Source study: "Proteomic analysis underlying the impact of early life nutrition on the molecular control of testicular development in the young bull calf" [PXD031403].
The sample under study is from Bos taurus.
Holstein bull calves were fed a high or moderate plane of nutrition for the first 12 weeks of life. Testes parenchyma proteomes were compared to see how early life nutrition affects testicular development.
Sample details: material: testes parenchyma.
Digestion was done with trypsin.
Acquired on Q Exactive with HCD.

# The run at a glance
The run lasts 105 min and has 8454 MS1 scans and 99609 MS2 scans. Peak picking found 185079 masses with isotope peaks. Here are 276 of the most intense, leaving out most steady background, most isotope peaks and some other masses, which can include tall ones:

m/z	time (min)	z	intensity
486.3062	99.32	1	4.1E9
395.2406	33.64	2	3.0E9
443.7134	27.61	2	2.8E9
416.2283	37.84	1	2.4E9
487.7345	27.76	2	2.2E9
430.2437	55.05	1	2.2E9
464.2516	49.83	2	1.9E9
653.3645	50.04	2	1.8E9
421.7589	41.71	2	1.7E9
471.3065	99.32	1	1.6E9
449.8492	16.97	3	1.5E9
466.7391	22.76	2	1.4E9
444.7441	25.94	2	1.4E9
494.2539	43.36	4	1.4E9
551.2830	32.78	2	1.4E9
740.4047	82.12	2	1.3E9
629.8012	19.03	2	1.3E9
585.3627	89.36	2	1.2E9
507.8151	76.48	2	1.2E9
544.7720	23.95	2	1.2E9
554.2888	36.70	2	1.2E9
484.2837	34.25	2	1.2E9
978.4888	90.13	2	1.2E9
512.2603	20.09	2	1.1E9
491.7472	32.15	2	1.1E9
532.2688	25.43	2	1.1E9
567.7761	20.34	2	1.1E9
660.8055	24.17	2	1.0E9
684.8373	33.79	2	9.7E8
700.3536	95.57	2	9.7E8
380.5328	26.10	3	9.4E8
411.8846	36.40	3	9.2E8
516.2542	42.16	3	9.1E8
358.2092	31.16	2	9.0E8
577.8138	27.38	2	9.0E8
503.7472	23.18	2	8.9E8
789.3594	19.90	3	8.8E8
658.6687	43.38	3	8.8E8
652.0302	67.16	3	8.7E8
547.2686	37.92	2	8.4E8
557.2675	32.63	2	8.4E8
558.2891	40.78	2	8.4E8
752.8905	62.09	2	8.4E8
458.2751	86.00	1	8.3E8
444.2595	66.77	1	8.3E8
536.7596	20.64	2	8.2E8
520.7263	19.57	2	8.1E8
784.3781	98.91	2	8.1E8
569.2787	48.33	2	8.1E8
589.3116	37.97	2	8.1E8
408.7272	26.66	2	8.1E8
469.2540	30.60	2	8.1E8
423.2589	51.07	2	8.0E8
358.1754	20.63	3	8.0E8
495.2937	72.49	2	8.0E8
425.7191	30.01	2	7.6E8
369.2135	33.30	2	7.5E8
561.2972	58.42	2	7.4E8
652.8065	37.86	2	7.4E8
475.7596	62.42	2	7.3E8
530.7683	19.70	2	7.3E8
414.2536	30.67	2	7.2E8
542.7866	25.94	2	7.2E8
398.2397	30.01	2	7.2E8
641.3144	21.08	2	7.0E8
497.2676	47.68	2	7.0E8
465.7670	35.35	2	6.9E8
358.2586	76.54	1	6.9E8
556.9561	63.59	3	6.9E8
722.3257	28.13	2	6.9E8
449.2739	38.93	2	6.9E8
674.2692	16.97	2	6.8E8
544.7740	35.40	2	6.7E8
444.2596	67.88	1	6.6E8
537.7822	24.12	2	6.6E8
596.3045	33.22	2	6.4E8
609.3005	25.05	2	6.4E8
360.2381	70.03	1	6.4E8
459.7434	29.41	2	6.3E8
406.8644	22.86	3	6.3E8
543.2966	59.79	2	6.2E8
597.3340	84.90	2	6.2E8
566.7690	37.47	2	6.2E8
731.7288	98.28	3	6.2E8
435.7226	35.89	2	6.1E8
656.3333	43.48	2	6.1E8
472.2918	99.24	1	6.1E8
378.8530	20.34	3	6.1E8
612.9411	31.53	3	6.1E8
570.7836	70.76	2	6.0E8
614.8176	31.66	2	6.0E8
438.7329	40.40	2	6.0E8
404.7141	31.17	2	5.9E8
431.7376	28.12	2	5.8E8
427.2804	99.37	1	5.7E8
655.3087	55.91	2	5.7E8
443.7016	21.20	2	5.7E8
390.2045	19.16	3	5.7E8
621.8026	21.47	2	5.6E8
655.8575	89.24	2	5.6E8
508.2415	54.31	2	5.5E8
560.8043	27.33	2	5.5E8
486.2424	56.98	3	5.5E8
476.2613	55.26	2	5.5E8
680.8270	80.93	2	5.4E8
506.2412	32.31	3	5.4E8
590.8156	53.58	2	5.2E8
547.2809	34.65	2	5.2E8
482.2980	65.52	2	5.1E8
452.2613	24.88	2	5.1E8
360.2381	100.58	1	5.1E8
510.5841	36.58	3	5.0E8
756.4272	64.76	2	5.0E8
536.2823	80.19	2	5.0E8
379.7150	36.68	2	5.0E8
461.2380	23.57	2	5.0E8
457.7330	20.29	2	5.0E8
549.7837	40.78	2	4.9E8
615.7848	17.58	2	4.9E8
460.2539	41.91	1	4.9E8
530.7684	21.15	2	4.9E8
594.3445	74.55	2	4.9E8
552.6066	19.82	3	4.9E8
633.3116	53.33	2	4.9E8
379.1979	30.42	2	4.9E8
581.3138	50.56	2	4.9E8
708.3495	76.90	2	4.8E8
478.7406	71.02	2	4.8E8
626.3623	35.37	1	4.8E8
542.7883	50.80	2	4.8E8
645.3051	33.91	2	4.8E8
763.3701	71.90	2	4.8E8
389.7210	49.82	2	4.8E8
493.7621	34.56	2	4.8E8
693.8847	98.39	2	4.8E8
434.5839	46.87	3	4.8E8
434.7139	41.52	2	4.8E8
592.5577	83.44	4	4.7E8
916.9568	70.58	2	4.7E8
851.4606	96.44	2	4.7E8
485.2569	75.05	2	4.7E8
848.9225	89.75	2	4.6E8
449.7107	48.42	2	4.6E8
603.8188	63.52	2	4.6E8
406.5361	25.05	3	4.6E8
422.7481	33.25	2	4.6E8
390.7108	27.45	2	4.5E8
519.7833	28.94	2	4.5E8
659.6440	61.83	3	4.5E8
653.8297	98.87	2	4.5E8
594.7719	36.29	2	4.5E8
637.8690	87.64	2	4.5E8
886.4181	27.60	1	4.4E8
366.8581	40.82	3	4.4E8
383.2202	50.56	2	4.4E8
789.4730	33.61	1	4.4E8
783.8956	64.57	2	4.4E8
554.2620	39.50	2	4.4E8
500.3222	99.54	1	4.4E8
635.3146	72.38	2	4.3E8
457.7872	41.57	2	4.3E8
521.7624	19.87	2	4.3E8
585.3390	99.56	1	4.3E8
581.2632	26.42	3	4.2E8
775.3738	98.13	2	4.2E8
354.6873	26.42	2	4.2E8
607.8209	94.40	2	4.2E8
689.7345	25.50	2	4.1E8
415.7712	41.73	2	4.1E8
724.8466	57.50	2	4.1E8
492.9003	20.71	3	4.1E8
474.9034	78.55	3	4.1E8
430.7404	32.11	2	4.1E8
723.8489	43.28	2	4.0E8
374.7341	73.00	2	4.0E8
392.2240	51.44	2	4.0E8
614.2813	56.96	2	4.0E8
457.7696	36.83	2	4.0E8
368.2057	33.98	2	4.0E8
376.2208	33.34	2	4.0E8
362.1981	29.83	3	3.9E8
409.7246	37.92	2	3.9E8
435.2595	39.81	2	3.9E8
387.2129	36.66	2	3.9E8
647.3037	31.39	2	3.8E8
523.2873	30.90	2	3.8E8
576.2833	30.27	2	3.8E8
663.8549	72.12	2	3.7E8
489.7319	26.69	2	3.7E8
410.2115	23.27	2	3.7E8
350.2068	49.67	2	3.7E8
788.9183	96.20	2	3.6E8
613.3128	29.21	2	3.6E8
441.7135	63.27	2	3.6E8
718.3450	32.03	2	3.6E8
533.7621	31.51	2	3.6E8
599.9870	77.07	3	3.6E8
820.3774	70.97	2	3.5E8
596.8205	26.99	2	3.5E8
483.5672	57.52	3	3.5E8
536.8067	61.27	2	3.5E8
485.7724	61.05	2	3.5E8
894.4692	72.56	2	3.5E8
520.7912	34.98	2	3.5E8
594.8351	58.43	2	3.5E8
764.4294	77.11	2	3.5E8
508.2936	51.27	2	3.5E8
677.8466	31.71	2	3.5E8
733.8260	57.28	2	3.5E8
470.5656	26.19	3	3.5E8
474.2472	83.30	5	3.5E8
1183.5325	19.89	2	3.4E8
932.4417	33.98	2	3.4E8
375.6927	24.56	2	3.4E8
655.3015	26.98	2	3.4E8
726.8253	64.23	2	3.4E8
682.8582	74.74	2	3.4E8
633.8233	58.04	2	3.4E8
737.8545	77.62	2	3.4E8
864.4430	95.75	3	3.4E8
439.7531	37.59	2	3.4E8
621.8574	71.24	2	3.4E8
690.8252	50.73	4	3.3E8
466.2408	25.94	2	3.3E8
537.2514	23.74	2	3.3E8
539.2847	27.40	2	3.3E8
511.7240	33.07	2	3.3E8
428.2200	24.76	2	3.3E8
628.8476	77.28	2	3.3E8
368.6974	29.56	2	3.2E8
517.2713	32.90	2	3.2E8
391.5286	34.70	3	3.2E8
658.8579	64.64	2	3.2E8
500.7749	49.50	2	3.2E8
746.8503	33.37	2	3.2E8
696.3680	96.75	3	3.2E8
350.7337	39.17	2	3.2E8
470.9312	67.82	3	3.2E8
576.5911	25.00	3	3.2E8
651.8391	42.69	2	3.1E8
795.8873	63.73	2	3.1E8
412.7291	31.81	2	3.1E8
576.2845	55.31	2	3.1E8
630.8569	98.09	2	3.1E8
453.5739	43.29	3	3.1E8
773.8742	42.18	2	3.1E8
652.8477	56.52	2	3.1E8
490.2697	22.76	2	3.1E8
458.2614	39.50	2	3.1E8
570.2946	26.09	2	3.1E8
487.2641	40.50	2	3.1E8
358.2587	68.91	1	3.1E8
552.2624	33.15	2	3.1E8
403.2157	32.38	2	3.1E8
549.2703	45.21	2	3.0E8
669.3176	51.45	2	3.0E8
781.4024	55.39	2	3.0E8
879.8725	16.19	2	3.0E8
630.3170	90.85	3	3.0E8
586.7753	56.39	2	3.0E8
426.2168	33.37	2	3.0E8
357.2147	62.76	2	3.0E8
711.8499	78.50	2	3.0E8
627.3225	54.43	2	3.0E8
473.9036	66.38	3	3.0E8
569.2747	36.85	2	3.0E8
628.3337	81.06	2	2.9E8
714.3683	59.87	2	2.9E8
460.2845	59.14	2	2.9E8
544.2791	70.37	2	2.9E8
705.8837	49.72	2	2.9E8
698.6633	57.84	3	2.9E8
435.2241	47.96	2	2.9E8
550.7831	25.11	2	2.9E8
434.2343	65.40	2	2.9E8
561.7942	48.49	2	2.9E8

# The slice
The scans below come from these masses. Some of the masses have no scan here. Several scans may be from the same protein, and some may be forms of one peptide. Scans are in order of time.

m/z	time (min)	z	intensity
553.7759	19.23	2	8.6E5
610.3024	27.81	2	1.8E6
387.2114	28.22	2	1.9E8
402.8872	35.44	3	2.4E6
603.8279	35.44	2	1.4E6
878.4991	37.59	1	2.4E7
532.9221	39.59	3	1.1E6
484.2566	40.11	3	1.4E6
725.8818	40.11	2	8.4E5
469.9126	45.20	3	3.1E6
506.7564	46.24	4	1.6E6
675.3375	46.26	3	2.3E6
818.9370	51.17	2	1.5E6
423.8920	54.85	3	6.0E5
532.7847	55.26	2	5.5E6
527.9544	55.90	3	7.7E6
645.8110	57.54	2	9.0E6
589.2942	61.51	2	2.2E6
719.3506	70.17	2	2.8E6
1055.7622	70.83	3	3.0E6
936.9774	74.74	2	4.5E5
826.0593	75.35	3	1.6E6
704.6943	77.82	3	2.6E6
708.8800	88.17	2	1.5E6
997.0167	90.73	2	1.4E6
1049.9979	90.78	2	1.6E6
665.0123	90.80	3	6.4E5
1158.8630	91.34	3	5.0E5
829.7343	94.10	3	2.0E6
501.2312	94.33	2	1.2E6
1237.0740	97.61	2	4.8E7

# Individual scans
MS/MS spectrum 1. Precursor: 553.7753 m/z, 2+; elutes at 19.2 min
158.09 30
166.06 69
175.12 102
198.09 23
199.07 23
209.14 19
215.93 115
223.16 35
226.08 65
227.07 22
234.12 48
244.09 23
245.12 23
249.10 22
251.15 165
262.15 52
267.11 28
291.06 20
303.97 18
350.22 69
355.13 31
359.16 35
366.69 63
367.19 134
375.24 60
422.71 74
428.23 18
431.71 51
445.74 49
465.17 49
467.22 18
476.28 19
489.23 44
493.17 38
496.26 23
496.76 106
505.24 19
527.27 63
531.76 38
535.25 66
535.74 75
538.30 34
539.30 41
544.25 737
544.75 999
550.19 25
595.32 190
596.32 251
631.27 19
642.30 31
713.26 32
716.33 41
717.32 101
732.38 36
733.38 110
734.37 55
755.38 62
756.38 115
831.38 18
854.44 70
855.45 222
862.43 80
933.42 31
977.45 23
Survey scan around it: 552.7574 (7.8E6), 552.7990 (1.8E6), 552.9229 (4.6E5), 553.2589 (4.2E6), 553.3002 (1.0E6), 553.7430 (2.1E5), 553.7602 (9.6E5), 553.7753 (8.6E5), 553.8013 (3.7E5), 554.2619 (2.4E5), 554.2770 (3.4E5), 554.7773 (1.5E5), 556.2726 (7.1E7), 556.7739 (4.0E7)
Proposed sequence: SEREEVTTR - 0.80
Peak labels: 175.12 (y1), 476.28 (y4), 734.37 (y6), 445.74 (y7 2+), 631.27 (b5), 831.38 (b7), 158.09 (y1-NH3), 199.07 (b2-H2O)

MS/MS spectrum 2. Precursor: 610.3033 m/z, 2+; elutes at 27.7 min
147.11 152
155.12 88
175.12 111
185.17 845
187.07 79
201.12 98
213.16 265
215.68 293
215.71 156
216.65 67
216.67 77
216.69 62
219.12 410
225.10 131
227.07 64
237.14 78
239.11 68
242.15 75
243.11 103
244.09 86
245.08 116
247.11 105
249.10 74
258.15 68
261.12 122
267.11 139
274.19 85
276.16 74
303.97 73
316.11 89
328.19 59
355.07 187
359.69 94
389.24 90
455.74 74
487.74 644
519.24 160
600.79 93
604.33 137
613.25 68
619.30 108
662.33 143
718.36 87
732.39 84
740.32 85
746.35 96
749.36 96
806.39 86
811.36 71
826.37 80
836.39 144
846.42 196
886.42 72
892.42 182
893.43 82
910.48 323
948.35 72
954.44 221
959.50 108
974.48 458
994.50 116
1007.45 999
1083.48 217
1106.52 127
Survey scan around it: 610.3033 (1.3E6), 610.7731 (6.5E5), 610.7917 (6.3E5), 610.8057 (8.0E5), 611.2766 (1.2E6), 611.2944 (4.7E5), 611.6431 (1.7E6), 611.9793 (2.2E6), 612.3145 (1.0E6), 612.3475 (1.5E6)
Proposed sequence: LVDC(cam)QSQLEK - 0.99
Peak labels: 147.11 (y1), 276.16 (y2), 389.24 (y3), 604.33 (y5), 732.39 (y6), 892.42 (y7), 1007.45 (y8), 1106.52 (y9), 213.16 (b2), 328.19 (b3), 258.15 (y2-H2O), 185.17 (a2)

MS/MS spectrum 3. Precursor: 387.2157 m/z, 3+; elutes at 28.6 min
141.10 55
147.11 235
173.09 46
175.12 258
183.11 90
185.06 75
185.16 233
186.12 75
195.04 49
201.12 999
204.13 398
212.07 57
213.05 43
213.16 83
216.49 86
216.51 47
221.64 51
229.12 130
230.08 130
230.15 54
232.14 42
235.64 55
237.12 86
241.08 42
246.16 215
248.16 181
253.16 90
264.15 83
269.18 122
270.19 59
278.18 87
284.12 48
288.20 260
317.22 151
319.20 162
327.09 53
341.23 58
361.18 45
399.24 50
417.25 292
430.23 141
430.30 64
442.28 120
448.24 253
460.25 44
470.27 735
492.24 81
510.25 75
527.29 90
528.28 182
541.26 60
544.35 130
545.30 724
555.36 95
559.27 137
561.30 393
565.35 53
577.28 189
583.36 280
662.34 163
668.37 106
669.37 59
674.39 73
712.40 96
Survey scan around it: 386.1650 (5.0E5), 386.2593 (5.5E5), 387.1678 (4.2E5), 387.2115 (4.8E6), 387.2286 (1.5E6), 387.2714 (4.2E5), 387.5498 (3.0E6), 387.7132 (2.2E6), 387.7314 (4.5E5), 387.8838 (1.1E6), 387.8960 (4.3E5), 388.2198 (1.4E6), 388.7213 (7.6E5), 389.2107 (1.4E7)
Proposed sequence: LRAELEEATK - 0.99
Peak labels: 147.11 (y1), 248.16 (y2), 319.20 (y3), 448.24 (y4), 577.28 (y5), 270.19 (b2), 341.23 (b3), 470.27 (b4), 235.64 (b4 2+), 583.36 (b5), 712.40 (b6), 230.15 (y2-H2O), 430.23 (y4-H2O), 559.27 (y5-H2O), 253.16 (b2-NH3), 565.35 (b5-H2O), 442.28 (a4), 555.36 (a5)

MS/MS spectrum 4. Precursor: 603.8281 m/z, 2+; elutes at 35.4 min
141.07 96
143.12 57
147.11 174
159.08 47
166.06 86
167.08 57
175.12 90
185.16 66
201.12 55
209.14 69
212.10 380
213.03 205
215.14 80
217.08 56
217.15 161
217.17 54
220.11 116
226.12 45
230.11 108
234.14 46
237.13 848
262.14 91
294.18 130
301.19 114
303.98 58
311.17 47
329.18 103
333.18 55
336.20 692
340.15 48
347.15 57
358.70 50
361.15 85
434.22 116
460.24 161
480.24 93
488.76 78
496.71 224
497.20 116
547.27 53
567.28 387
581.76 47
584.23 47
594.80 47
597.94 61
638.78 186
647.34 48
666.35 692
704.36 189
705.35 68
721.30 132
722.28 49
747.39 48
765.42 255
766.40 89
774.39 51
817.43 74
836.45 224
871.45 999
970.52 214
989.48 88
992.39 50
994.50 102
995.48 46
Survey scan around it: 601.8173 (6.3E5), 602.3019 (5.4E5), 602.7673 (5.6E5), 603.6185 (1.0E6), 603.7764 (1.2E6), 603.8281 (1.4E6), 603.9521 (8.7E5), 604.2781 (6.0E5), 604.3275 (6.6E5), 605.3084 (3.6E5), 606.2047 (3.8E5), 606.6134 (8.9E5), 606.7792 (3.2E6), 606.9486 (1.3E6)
Proposed sequence: VHVPGGLSPESK - 0.99
Peak labels: 147.11 (y1), 234.14 (y2), 460.24 (y4), 547.27 (y5), 774.39 (y8), 871.45 (y9), 970.52 (y10), 237.13 (b2), 336.20 (b3), 209.14 (a2), 212.10 (internal-PGG), 311.17 (internal-VPGG)

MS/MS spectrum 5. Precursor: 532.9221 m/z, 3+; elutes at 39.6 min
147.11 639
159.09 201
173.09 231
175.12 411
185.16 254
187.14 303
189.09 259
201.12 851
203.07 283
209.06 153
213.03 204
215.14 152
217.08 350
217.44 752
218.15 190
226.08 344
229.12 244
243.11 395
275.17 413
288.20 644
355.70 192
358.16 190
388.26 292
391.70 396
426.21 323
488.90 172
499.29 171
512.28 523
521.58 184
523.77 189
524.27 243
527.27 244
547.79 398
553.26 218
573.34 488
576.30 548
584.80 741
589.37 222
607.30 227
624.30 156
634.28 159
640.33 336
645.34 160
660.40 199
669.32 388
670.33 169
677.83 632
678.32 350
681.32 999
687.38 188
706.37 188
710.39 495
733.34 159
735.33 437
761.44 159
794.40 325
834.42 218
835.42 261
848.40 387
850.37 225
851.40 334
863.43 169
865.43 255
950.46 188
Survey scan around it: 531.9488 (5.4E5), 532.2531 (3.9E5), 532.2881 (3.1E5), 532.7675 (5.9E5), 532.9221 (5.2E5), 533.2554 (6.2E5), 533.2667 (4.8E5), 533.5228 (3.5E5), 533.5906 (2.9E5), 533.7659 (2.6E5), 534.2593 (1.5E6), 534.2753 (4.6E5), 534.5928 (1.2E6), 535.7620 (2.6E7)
Proposed sequence: NQWDNTQHGVELR - 0.99
Peak labels: 175.12 (y1), 288.20 (y2), 573.34 (y5), 710.39 (y6), 355.70 (y6 2+), 527.27 (y9 2+), 584.80 (y10 2+), 677.83 (y11 2+), 243.11 (b2), 499.29 (y4-NH3), 669.32 (y11-NH3 2+), 733.34 (y12-NH3 2+), 226.08 (b2-NH3), 159.09 (immonium W)
Likely also present: EAALGAGFSDK/2 at m/z 533.26, with 147.11 (y1), 553.26 (y5), 624.30 (y6), 681.32 (y7), 794.40 (y8)

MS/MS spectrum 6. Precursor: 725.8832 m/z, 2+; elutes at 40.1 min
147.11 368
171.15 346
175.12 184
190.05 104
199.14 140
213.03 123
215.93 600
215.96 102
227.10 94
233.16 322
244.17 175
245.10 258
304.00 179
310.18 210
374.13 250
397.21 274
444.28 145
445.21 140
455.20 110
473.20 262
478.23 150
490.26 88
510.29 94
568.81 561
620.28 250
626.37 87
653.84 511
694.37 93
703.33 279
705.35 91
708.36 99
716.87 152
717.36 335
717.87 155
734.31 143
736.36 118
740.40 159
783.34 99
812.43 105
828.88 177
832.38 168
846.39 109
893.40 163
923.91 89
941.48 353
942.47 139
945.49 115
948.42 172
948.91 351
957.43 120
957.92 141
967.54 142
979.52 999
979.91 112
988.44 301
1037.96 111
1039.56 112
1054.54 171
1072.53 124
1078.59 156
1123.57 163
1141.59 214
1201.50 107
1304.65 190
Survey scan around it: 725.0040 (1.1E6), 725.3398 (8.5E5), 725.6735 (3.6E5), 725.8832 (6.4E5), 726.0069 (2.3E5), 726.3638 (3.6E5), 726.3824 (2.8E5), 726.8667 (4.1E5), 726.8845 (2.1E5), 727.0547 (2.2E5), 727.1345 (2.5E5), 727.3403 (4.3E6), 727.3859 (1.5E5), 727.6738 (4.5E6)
Proposed sequence: RQVLEGEEISYK - 0.99
Peak labels: 147.11 (y1), 310.18 (y2), 397.21 (y3), 510.29 (y4), 626.37 (b5), 812.43 (b7), 941.48 (b8), 1054.54 (b9), 1141.59 (b10), 1304.65 (b11), 1123.57 (b10-H2O), 716.87 (parent-H2O 2+), 717.36 (parent-NH3 2+)
Likely also present: M(ox)PEVPAAPAADAAPK/2 at m/z 726.37, with 244.17 (y2), 245.10 (b2), 473.20 (b4), 740.40 (y8), 979.52 (y11), 1078.59 (y12)

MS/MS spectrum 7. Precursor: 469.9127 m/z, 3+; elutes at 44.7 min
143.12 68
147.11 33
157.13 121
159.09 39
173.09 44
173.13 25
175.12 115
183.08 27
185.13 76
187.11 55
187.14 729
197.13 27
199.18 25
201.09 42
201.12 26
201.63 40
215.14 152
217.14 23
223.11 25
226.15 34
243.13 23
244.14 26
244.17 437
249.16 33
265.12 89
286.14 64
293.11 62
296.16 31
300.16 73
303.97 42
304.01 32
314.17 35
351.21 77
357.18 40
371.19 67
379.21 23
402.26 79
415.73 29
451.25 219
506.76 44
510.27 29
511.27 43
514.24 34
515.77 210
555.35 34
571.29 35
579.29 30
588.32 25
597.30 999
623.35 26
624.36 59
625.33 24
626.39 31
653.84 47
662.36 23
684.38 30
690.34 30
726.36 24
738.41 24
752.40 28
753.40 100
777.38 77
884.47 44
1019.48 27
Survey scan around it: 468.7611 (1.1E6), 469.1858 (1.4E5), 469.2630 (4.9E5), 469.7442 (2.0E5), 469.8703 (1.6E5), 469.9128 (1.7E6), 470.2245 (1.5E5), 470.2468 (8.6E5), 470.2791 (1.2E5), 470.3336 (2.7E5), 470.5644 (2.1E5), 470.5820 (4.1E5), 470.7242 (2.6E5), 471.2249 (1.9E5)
Proposed sequence: TLYEAELADARR - 0.99
Peak labels: 175.12 (y1), 402.26 (y3), 201.63 (y3 2+), 588.32 (y5), 351.21 (y6 2+), 415.73 (y7 2+), 451.25 (y8 2+), 515.77 (y9 2+), 597.30 (y10 2+), 653.84 (y11 2+), 215.14 (b2), 571.29 (y5-NH3), 684.38 (y6-NH3), 884.47 (y8-NH3), 506.76 (y9-H2O 2+), 197.13 (b2-H2O), 187.14 (a2), 173.09 (internal-EA-CO), 183.08 (internal-EA-H2O), 201.09 (internal-EA), 243.13 (internal-EL), 265.12 (internal-YE-CO), 293.11 (internal-YE), 300.16 (internal-LAD), 371.19 (internal-LADA)
Likely also present: ALEIYATR/2 at m/z 468.76, with 185.13 (b2), 314.17 (b3), 510.27 (y4), 623.35 (y5), 752.40 (y6)

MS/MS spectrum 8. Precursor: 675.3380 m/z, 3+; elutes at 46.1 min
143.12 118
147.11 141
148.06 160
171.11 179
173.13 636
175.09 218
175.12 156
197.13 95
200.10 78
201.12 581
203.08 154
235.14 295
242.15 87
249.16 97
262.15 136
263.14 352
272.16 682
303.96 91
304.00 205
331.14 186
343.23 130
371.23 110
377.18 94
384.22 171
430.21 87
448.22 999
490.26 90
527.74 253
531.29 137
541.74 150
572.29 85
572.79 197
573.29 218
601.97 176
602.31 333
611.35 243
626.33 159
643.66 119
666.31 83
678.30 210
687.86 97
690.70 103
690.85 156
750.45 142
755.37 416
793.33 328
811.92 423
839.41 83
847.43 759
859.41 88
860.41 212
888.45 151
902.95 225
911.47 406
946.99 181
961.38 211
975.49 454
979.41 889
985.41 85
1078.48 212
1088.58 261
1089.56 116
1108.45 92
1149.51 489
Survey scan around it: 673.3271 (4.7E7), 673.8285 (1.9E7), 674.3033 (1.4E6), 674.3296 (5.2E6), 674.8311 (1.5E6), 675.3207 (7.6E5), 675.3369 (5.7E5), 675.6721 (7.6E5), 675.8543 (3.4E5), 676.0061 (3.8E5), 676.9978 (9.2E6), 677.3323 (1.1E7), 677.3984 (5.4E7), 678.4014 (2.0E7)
Proposed sequence: MAQALEELRAQHDEQVR - 0.99
Peak labels: 175.12 (y1), 531.29 (y4), 626.33 (y10 2+), 690.85 (y11 2+), 755.37 (y12 2+), 811.92 (y13 2+), 847.43 (y14 2+), 911.47 (y15 2+), 946.99 (y16 2+), 203.08 (b2), 331.14 (b3), 902.95 (y15-NH3 2+), 175.09 (a2), 384.22 (internal-AQAL)

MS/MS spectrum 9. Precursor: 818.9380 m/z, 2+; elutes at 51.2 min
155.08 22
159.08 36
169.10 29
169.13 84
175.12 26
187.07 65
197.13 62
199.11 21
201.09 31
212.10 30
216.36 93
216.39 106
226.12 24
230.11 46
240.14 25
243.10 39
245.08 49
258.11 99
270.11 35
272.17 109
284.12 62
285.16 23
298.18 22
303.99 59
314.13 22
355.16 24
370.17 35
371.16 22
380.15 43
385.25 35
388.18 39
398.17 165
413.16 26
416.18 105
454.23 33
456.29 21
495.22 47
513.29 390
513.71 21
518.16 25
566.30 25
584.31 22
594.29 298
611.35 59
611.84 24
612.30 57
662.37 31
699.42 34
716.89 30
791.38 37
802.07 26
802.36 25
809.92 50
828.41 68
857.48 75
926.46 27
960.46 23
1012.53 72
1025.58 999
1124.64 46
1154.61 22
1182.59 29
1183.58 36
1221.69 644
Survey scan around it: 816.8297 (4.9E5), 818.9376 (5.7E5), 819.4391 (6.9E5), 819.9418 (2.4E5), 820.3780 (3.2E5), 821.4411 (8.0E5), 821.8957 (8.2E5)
Proposed sequence: GEAGTPVPAGTTAAAIPR - 0.99
Peak labels: 175.12 (y1), 272.17 (y2), 385.25 (y3), 456.29 (y4), 699.42 (y7), 857.48 (y9), 1025.58 (y11), 513.29 (y11 2+), 1124.64 (y12), 1221.69 (y13), 611.35 (y13 2+), 187.07 (b2), 258.11 (b3), 416.18 (b5), 612.30 (b7), 398.17 (b5-H2O), 495.22 (b6-H2O), 594.29 (b7-H2O), 159.08 (a2), 230.11 (a3), 388.18 (a5), 169.10 (internal-PA), 169.13 (internal-PV-CO), 197.13 (internal-PV), 199.11 (internal-TP), 201.09 (internal-EA), 226.12 (internal-PAG), 298.18 (internal-TPV)

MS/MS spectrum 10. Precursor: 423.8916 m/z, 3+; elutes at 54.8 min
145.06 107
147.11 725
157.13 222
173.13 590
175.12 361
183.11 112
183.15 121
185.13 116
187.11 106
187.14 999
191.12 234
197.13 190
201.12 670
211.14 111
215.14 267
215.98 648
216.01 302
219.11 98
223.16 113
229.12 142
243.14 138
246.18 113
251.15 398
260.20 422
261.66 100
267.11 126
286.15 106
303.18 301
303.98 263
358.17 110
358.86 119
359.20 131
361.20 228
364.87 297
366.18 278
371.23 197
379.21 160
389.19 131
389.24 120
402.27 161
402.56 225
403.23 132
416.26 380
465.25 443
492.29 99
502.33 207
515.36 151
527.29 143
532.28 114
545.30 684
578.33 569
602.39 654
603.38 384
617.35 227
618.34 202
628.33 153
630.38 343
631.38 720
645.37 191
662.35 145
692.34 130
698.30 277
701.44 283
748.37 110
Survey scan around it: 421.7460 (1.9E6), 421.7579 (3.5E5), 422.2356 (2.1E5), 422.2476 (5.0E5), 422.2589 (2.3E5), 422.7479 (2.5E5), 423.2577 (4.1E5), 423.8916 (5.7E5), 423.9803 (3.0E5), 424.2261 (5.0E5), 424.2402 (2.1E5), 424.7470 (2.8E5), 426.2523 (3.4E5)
Proposed sequence: LHDVLM(ox)ELQR - 0.99
Peak labels: 175.12 (y1), 303.18 (y2), 416.26 (y3), 545.30 (y4), 692.34 (y5), 251.15 (b2), 366.18 (b3), 465.25 (b4), 578.33 (b5), 286.15 (y2-NH3), 527.29 (y4-H2O), 223.16 (a2), 402.56 (parent-CH4SO 3+)

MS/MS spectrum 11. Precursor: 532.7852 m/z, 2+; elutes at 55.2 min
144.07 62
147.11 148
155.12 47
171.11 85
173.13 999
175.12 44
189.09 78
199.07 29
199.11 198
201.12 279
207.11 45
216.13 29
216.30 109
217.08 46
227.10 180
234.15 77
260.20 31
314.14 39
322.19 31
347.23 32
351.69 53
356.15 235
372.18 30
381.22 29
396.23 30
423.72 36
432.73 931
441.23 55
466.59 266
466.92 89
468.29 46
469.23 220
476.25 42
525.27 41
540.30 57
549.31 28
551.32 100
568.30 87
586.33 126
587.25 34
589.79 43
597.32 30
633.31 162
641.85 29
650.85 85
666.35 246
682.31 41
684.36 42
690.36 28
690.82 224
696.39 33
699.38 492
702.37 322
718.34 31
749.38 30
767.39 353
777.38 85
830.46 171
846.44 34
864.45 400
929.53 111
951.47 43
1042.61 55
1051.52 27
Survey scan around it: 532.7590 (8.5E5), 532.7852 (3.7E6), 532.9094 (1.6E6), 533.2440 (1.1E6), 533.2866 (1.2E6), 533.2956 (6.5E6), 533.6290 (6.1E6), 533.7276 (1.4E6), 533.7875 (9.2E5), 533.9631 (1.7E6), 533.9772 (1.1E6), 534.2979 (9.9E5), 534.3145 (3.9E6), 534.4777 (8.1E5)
Proposed sequence: LSPTDGSFLK - 0.98
Peak labels: 147.11 (y1), 260.20 (y2), 551.32 (y5), 666.35 (y6), 767.39 (y7), 864.45 (y8), 432.73 (y8 2+), 951.47 (y9), 476.25 (y9 2+), 201.12 (b2), 749.38 (y7-H2O), 846.44 (y8-H2O), 423.72 (y8-H2O 2+), 173.13 (a2), 171.11 (internal-PT-CO), 189.09 (internal-TD-CO), 199.07 (internal-TD-H2O), 199.11 (internal-PT), 217.08 (internal-TD), 314.14 (internal-PTD)
Likely also present: TVPEELVKPEELSK/3 at m/z 533.29, with 234.15 (y2), 347.23 (y3), 702.37 (y6), 830.46 (y7), 929.53 (y8), 1042.61 (y9)

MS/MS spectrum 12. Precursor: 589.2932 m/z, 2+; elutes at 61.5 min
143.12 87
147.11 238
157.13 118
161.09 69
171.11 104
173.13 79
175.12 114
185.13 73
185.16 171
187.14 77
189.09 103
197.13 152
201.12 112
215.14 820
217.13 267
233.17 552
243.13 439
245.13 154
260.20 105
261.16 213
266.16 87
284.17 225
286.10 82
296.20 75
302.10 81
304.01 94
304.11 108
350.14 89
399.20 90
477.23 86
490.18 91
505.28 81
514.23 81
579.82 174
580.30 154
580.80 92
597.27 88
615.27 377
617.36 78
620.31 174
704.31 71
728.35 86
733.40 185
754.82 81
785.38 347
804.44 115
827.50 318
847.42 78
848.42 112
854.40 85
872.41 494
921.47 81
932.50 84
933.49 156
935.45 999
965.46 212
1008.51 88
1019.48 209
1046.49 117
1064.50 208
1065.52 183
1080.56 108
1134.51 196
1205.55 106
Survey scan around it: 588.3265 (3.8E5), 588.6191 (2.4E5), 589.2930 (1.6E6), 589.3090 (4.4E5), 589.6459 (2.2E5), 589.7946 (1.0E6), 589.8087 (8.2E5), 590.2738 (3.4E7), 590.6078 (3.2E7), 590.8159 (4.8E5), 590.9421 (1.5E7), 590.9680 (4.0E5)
Proposed sequence: LESDIDNMLK - 0.99
Peak labels: 147.11 (y1), 260.20 (y2), 505.28 (y4), 620.31 (y5), 848.42 (y7), 935.45 (y8), 1064.50 (y9), 243.13 (b2), 1046.49 (y9-H2O), 215.14 (a2)
Likely also present: IFTSDADFSGITDDHK/3 at m/z 590.27, with 261.16 (b2), 284.17 (y2), 399.20 (y3), 514.23 (y4), 615.27 (y5), 728.35 (y6), 785.38 (y7), 872.41 (y8), 1019.48 (y9), 1134.51 (y10), 1205.55 (y11)

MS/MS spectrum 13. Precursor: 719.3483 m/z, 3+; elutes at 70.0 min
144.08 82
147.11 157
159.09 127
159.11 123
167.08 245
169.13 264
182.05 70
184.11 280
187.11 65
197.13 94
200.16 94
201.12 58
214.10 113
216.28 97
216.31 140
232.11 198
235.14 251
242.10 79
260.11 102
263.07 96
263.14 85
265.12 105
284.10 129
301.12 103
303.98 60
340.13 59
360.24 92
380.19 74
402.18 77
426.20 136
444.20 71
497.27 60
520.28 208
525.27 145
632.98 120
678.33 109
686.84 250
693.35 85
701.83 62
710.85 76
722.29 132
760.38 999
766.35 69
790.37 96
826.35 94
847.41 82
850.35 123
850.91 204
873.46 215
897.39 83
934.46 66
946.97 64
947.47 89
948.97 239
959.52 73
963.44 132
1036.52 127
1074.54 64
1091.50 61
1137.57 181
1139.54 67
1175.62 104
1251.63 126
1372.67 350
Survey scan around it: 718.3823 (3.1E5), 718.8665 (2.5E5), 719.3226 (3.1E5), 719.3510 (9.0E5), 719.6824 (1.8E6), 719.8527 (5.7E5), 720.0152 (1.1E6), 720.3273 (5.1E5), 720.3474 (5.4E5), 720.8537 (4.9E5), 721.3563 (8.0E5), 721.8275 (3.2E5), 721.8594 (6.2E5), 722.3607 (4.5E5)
Proposed sequence: QMPVGGDVPALQLQYDHC(cam)K - 0.99
Peak labels: 147.11 (y1), 444.20 (y3), 722.29 (y5), 850.35 (y6), 963.44 (y7), 1091.50 (y8), 1372.67 (y11), 686.84 (y11 2+), 850.91 (y15 2+), 948.97 (y17 2+), 632.98 (y17 3+), 260.11 (b2), 678.33 (y11-NH3 2+), 242.10 (b2-H2O), 340.13 (b3-NH3), 766.35 (b8-H2O), 232.11 (a2), 426.20 (internal-PVGGD), 525.27 (internal-PVGGDV)
Likely also present: WNTYIPLQC(cam)SR/2 at m/z 719.35, with 402.18 (b3), 760.38 (y6), 873.46 (y7), 1036.52 (y8), 1137.57 (y9)

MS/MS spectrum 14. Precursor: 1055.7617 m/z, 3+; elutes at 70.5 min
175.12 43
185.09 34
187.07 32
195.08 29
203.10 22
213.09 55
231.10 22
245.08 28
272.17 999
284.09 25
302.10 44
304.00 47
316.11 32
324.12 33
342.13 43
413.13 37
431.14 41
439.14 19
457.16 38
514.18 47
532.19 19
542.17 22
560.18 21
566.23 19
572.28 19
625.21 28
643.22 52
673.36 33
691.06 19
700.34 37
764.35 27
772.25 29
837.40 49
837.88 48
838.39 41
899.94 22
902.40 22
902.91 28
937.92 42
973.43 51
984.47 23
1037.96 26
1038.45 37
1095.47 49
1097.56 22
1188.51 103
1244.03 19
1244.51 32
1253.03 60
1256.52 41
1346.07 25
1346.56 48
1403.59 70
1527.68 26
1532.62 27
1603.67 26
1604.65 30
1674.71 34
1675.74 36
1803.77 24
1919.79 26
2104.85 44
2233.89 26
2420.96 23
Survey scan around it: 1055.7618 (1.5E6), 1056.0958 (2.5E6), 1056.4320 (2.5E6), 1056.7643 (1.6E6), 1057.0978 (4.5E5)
Proposed sequence: ETEN(deam)GEEGEDEAAEFGEEDLFHQQGDPR - 0.98
Peak labels: 175.12 (y1), 272.17 (y2), 572.28 (y5), 700.34 (y6), 837.40 (y7), 984.47 (y8), 1097.56 (y9), 1527.68 (y13), 764.35 (y13 2+), 837.88 (y14 2+), 902.40 (y15 2+), 937.92 (y16 2+), 973.43 (y17 2+), 1037.96 (y18 2+), 1095.47 (y19 2+), 1188.51 (y21 2+), 1253.03 (y22 2+), 1346.07 (y24 2+), 1403.59 (y25 2+), 231.10 (b2), 532.19 (b5), 1244.03 (y22-H2O 2+), 1244.51 (y22-NH3 2+), 213.09 (b2-H2O), 342.13 (b3-H2O), 457.16 (b4-H2O), 514.18 (b5-H2O), 643.22 (b6-H2O), 772.25 (b7-H2O), 203.10 (a2), 187.07 (internal-GE), 245.08 (internal-EN(deam)), 284.09 (internal-EN(deam)G-H2O), 302.10 (internal-EN(deam)G), 316.11 (internal-GEE), 431.14 (internal-EN(deam)GE), 902.91 (y15 2+ M+1), 1038.45 (y18 2+ M+1)

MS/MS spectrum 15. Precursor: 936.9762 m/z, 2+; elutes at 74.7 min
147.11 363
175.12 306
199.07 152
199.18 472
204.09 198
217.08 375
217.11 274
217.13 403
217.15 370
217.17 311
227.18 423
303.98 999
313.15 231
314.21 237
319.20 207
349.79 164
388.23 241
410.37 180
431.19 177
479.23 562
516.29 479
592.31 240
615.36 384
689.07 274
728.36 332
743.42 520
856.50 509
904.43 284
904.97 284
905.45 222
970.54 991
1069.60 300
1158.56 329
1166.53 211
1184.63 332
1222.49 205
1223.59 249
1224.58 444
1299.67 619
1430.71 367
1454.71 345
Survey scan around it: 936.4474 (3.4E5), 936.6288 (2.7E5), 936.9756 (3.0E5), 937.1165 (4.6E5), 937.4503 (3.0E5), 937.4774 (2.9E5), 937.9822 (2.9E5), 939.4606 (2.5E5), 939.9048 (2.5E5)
Proposed sequence: LLSEMDDVNLQVQNVR - 0.99
Peak labels: 175.12 (y1), 388.23 (y3), 516.29 (y4), 615.36 (y5), 743.42 (y6), 856.50 (y7), 970.54 (y8), 1069.60 (y9), 1184.63 (y10), 1299.67 (y11), 1430.71 (y12), 227.18 (b2), 314.21 (b3), 199.18 (a2), 199.07 (internal-SE-H2O), 217.08 (internal-SE)
Likely also present: HTGPGILSM(ox)ANAGPNTNGSQFFIC(cam)TAK/3 at m/z 936.45, with 147.11 (y1), 319.20 (y3), 479.23 (y4), 592.31 (y5), 1158.56 (y10), 1223.59 (b13)

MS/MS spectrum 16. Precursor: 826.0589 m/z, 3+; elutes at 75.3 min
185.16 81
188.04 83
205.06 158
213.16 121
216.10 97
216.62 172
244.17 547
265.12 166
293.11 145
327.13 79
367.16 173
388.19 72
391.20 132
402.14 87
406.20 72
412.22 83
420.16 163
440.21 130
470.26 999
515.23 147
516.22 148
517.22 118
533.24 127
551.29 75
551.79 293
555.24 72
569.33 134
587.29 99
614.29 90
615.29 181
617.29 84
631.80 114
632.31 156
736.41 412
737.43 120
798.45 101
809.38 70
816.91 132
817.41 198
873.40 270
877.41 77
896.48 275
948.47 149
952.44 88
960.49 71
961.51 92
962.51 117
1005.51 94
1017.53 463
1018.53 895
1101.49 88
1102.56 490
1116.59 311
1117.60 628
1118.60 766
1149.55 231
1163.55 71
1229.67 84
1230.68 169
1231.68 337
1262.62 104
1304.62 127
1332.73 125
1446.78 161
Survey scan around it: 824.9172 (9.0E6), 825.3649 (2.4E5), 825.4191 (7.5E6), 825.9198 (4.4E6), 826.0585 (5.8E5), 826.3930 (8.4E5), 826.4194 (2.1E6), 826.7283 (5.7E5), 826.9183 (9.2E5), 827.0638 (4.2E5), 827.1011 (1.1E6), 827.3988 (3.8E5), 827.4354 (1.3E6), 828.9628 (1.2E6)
Proposed sequence: EYLFQEQYLC(cam)PGPDPAAAHAAK - 0.90
Peak labels: 736.41 (y8), 1005.51 (y11), 1102.56 (y12), 551.79 (y12 2+), 631.80 (y13 2+), 293.11 (b2), 406.20 (b3), 1101.49 (b8), 551.29 (y6-NH3), 388.19 (b3-H2O), 265.12 (a2), 632.31 (y13 2+ M+1)

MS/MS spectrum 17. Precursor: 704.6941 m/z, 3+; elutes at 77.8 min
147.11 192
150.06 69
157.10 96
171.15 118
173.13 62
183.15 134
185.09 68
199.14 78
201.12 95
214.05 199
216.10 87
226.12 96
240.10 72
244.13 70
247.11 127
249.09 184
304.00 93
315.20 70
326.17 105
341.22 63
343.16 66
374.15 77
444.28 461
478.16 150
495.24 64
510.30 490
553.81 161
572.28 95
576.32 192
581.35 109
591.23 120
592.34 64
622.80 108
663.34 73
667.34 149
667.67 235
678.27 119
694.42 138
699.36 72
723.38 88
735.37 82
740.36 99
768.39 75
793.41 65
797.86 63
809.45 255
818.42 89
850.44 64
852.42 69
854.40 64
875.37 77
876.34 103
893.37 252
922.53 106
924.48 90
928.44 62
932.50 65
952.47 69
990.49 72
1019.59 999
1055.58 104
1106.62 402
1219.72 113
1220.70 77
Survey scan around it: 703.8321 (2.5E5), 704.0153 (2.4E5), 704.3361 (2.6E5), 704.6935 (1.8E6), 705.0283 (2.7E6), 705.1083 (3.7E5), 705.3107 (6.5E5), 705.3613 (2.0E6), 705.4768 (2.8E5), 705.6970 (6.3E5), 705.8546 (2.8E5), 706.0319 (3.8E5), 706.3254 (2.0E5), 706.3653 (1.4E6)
Proposed sequence: TM(ox)NDLSSQLSPLDLHPSLK - 0.99
Peak labels: 147.11 (y1), 444.28 (y4), 581.35 (y5), 694.42 (y6), 809.45 (y7), 922.53 (y8), 1019.59 (y9), 510.30 (y9 2+), 1106.62 (y10), 553.81 (y10 2+), 1219.72 (y11), 932.50 (y17 2+), 249.09 (b2), 478.16 (b4), 678.27 (b6), 893.37 (b8), 185.09 (b2-CH4SO), 875.37 (b8-H2O), 876.34 (b8-NH3), 173.13 (internal-LS-CO), 201.12 (internal-LS), 216.10 (internal-SQ), 326.17 (internal-PLD), 343.16 (internal-NDL), 576.32 (internal-PLDLH)

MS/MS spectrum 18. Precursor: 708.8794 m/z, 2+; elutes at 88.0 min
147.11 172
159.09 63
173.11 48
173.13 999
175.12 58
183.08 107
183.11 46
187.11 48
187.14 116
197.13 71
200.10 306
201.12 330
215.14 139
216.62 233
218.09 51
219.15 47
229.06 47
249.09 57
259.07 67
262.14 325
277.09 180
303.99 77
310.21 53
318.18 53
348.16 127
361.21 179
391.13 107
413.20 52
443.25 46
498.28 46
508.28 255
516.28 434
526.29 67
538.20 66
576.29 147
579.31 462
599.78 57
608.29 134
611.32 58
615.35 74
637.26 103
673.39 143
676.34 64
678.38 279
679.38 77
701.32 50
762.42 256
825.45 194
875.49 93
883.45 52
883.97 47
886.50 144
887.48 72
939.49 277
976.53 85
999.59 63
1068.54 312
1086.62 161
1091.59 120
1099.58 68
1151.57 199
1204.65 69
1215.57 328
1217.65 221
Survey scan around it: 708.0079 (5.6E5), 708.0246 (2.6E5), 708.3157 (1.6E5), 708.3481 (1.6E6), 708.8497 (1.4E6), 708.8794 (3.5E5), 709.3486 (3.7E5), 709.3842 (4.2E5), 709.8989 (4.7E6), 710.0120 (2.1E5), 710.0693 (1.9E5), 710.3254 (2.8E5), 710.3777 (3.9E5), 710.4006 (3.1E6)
Proposed sequence: AQMSLNVLNDLAK - 0.99
Peak labels: 147.11 (y1), 673.39 (y6), 886.50 (y8), 999.59 (y9), 1086.62 (y10), 1217.65 (y11), 200.10 (b2), 201.12 (y2-NH3), 183.08 (b2-NH3)
Likely also present: TVM(ox)ENFVAFVDK/2 at m/z 708.35, with 262.14 (y2), 348.16 (b3), 361.21 (y3), 508.28 (y4), 579.31 (y5), 678.38 (y6), 825.45 (y7), 939.49 (y8), 1068.54 (y9), 1215.57 (y10)

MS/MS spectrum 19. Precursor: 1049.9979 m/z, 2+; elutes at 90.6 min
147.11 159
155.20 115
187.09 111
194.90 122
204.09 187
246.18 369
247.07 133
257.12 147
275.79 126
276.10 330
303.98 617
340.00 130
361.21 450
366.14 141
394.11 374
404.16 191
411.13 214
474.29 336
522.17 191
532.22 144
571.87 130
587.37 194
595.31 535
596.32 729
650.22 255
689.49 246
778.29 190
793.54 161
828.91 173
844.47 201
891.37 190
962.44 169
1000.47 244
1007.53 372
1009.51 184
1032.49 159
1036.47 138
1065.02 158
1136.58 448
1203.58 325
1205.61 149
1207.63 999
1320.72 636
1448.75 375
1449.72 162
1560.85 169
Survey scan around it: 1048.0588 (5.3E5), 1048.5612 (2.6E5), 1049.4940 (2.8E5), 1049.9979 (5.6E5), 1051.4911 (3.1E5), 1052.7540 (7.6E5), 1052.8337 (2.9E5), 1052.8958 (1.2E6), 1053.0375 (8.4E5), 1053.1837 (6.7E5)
Proposed sequence: DMM(ox)QQQLAEYQELLDVK as its M+1 isotope - 0.95
Peak labels: 147.11 (y1), 246.18 (y2), 361.21 (y3), 474.29 (y4), 587.37 (y5), 844.47 (y7), 1007.53 (y8), 1136.58 (y9), 1207.63 (y10), 1320.72 (y11), 1448.75 (y12), 247.07 (b2), 394.11 (b3), 522.17 (b4), 650.22 (b5), 778.29 (b6), 891.37 (b7), 595.31 (y10-H2O 2+), 257.12 (internal-QQ), 276.10 (internal-M(ox)Q), 404.16 (internal-M(ox)QQ)

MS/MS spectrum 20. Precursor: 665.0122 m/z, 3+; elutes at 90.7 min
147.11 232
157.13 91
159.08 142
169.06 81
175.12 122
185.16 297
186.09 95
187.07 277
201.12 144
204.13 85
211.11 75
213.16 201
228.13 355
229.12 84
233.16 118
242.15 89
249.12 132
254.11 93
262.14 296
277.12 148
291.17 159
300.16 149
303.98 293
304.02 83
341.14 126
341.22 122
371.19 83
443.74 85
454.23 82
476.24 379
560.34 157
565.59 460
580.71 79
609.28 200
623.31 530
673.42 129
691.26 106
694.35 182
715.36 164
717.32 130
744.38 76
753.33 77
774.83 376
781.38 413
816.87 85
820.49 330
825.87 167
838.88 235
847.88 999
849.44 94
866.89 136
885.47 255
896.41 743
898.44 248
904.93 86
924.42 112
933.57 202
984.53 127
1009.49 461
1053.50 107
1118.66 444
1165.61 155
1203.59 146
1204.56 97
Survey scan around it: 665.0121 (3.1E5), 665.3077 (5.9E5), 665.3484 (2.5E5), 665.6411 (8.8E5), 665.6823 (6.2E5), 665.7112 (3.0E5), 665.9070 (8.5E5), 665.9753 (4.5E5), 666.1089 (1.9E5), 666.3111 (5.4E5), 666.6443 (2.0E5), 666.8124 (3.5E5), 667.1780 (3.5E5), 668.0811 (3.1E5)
Proposed sequence: VQLSTGELGVIDSAFGQSGK - 0.99
Peak labels: 147.11 (y1), 204.13 (y2), 291.17 (y3), 476.24 (y5), 623.31 (y6), 694.35 (y7), 781.38 (y8), 896.41 (y9), 1009.49 (y10), 228.13 (b2), 341.22 (b3), 715.36 (b7), 885.47 (b9), 984.53 (b10), 211.11 (b2-NH3), 300.16 (internal-GEL)

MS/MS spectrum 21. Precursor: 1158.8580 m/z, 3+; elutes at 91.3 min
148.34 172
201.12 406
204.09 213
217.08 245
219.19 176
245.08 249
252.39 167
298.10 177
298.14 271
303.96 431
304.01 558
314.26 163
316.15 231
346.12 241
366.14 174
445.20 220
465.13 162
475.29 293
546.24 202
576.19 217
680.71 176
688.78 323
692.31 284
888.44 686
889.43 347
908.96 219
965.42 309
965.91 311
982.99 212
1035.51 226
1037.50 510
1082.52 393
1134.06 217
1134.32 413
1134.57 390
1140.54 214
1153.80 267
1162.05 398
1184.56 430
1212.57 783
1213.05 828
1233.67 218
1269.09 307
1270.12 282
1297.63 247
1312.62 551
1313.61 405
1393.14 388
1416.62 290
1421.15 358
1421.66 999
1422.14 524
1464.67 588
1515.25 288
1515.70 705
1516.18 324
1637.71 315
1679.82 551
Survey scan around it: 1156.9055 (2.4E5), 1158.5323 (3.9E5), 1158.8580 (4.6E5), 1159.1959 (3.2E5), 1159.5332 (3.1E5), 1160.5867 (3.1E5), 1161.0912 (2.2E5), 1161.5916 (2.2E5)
Proposed sequence: VTDETSGC(cam)SLTC(cam)AQFHPDGLIFGTGTMDSQIK as its M+1 isotope - 0.90
Peak labels: 475.29 (y4), 1037.50 (y10), 1184.56 (y11), 1297.63 (y12), 1679.82 (y16), 908.96 (y17 2+), 1162.05 (y21 2+), 1212.57 (y22 2+), 1269.09 (y23 2+), 1312.62 (y24 2+), 1421.15 (y26 2+), 1464.67 (y27 2+), 201.12 (b2), 316.15 (b3), 445.20 (b4), 546.24 (b5), 298.14 (b3-H2O), 346.12 (internal-TDE), 1421.66 (y26 2+ M+1)

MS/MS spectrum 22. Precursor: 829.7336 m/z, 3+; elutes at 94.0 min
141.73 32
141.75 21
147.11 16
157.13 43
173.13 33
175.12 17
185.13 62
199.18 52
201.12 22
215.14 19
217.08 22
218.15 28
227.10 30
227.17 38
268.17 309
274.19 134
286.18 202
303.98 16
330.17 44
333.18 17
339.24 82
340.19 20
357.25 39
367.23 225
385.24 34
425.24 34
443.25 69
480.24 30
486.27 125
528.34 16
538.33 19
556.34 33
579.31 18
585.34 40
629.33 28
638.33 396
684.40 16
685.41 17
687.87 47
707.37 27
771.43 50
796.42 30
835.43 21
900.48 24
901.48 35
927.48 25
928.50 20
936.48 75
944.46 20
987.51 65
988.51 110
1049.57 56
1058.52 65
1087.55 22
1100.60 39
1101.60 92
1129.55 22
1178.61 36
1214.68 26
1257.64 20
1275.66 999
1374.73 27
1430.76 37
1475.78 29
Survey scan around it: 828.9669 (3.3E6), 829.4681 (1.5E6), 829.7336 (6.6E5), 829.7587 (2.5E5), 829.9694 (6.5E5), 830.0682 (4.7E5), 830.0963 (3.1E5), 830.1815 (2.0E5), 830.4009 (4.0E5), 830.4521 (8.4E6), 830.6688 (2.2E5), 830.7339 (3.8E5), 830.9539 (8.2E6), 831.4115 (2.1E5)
Proposed sequence: ELTQQMQDIQAEIDAHNDIFK - 0.60
Peak labels: 147.11 (y1), 944.46 (y16 2+), 215.14 (a2)
Likely also present: LISEILSESVVPDVR/2 at m/z 828.47, with 175.12 (y1), 227.17 (b2), 274.19 (y2), 443.25 (b4), 486.27 (y4), 556.34 (b5), 585.34 (y5), 684.40 (y6), 771.43 (y7), 900.48 (y8), 987.51 (y9), 1100.60 (y10)

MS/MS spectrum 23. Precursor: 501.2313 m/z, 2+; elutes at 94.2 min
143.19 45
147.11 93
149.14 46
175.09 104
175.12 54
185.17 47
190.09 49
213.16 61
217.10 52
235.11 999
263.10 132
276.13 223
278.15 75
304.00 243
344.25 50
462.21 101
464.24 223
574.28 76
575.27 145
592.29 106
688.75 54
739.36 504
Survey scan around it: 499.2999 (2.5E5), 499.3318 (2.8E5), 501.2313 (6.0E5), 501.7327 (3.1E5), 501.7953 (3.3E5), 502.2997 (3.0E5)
Proposed sequence: DFFQWMK - 0.99
Peak labels: 147.11 (y1), 278.15 (y2), 464.24 (y3), 592.29 (y4), 739.36 (y5), 263.10 (b2), 574.28 (y4-H2O), 575.27 (y4-NH3), 235.11 (a2), 276.13 (internal-FQ), 462.21 (internal-FQW)

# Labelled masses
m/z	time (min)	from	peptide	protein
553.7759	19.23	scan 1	SEREEVTTR (uncertain)	LMNB2, if the peptide is right
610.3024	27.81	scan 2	LVDC(cam)QSQLEK	UTRN
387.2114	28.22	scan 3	LRAELEEATK	LMNB2
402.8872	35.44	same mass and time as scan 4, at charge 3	VHVPGGLSPESK	EEFSEC
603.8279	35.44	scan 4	VHVPGGLSPESK	EEFSEC
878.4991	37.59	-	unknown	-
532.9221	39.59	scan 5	NQWDNTQHGVELR	UTRN
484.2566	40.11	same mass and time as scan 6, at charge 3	RQVLEGEEISYK	LMNB2
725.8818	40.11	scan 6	RQVLEGEEISYK	LMNB2
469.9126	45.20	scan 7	TLYEAELADARR	LMNB2
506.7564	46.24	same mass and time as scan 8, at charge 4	MAQALEELRAQHDEQVR	LMNB2
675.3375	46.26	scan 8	MAQALEELRAQHDEQVR	LMNB2
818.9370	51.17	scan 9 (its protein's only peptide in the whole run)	GEAGTPVPAGTTAAAIPR	NUMBL (rests on one peptide)
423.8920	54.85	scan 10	LHDVLM(ox)ELQR	UTRN
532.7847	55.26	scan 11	LSPTDGSFLK	UTRN
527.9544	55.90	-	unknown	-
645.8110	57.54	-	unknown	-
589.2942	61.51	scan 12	LESDIDNMLK	UTRN
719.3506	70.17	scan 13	QMPVGGDVPALQLQYDHC(cam)K	UTRN
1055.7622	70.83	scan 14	ETEN(deam)GEEGEDEAAEFGEEDLFHQQGDPR	LMNB2
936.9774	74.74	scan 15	LLSEMDDVNLQVQNVR	UTRN
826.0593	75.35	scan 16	EYLFQEQYLC(cam)PGPDPAAAHAAK	EEFSEC
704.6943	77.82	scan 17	TM(ox)NDLSSQLSPLDLHPSLK	UTRN
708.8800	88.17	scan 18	AQMSLNVLNDLAK	UTRN
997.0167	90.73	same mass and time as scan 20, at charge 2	VQLSTGELGVIDSAFGQSGK	EEFSEC
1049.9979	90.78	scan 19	DMM(ox)QQQLAEYQELLDVK as its M+1 isotope	LMNB2
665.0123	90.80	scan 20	VQLSTGELGVIDSAFGQSGK	EEFSEC
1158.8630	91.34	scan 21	VTDETSGC(cam)SLTC(cam)AQFHPDGLIFGTGTMDSQIK as its M+1 isotope	PRPF19
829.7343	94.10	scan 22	ELTQQMQDIQAEIDAHNDIFK (uncertain)	UTRN, if the peptide is right
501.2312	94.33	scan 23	DFFQWMK	GRHPR
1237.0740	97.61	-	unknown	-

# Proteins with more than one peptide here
- Scans 2, 5, 10, 11, 12, 13, 15, 17 and 18: 9 peptides of Utrophin (UTRN, A0AAA9TJR2). These scans cover residues 420-429, 935-947, 1104-1113, 1698-1713, 1784-1793, 2051-2060, 2320-2332, 2590-2608 and 2756-2774 of its 3439 residues. Scan 22 may belong here too.
- Scans 3, 6, 7, 8, 14 and 19: 6 peptides of Lamin-B2 (LMNB2, F1MJI7). These scans cover residues 98-109, 128-137, 260-276, 369-385, 512-523 and 592-619 of its 628 residues. Scan 1 may belong here too.
- Scans 4, 16 and 20: 3 peptides of Selenocysteine-specific elongation factor (EEFSEC, A3KN48). These scans cover residues 366-387, 502-521 and 524-535 of its 589 residues.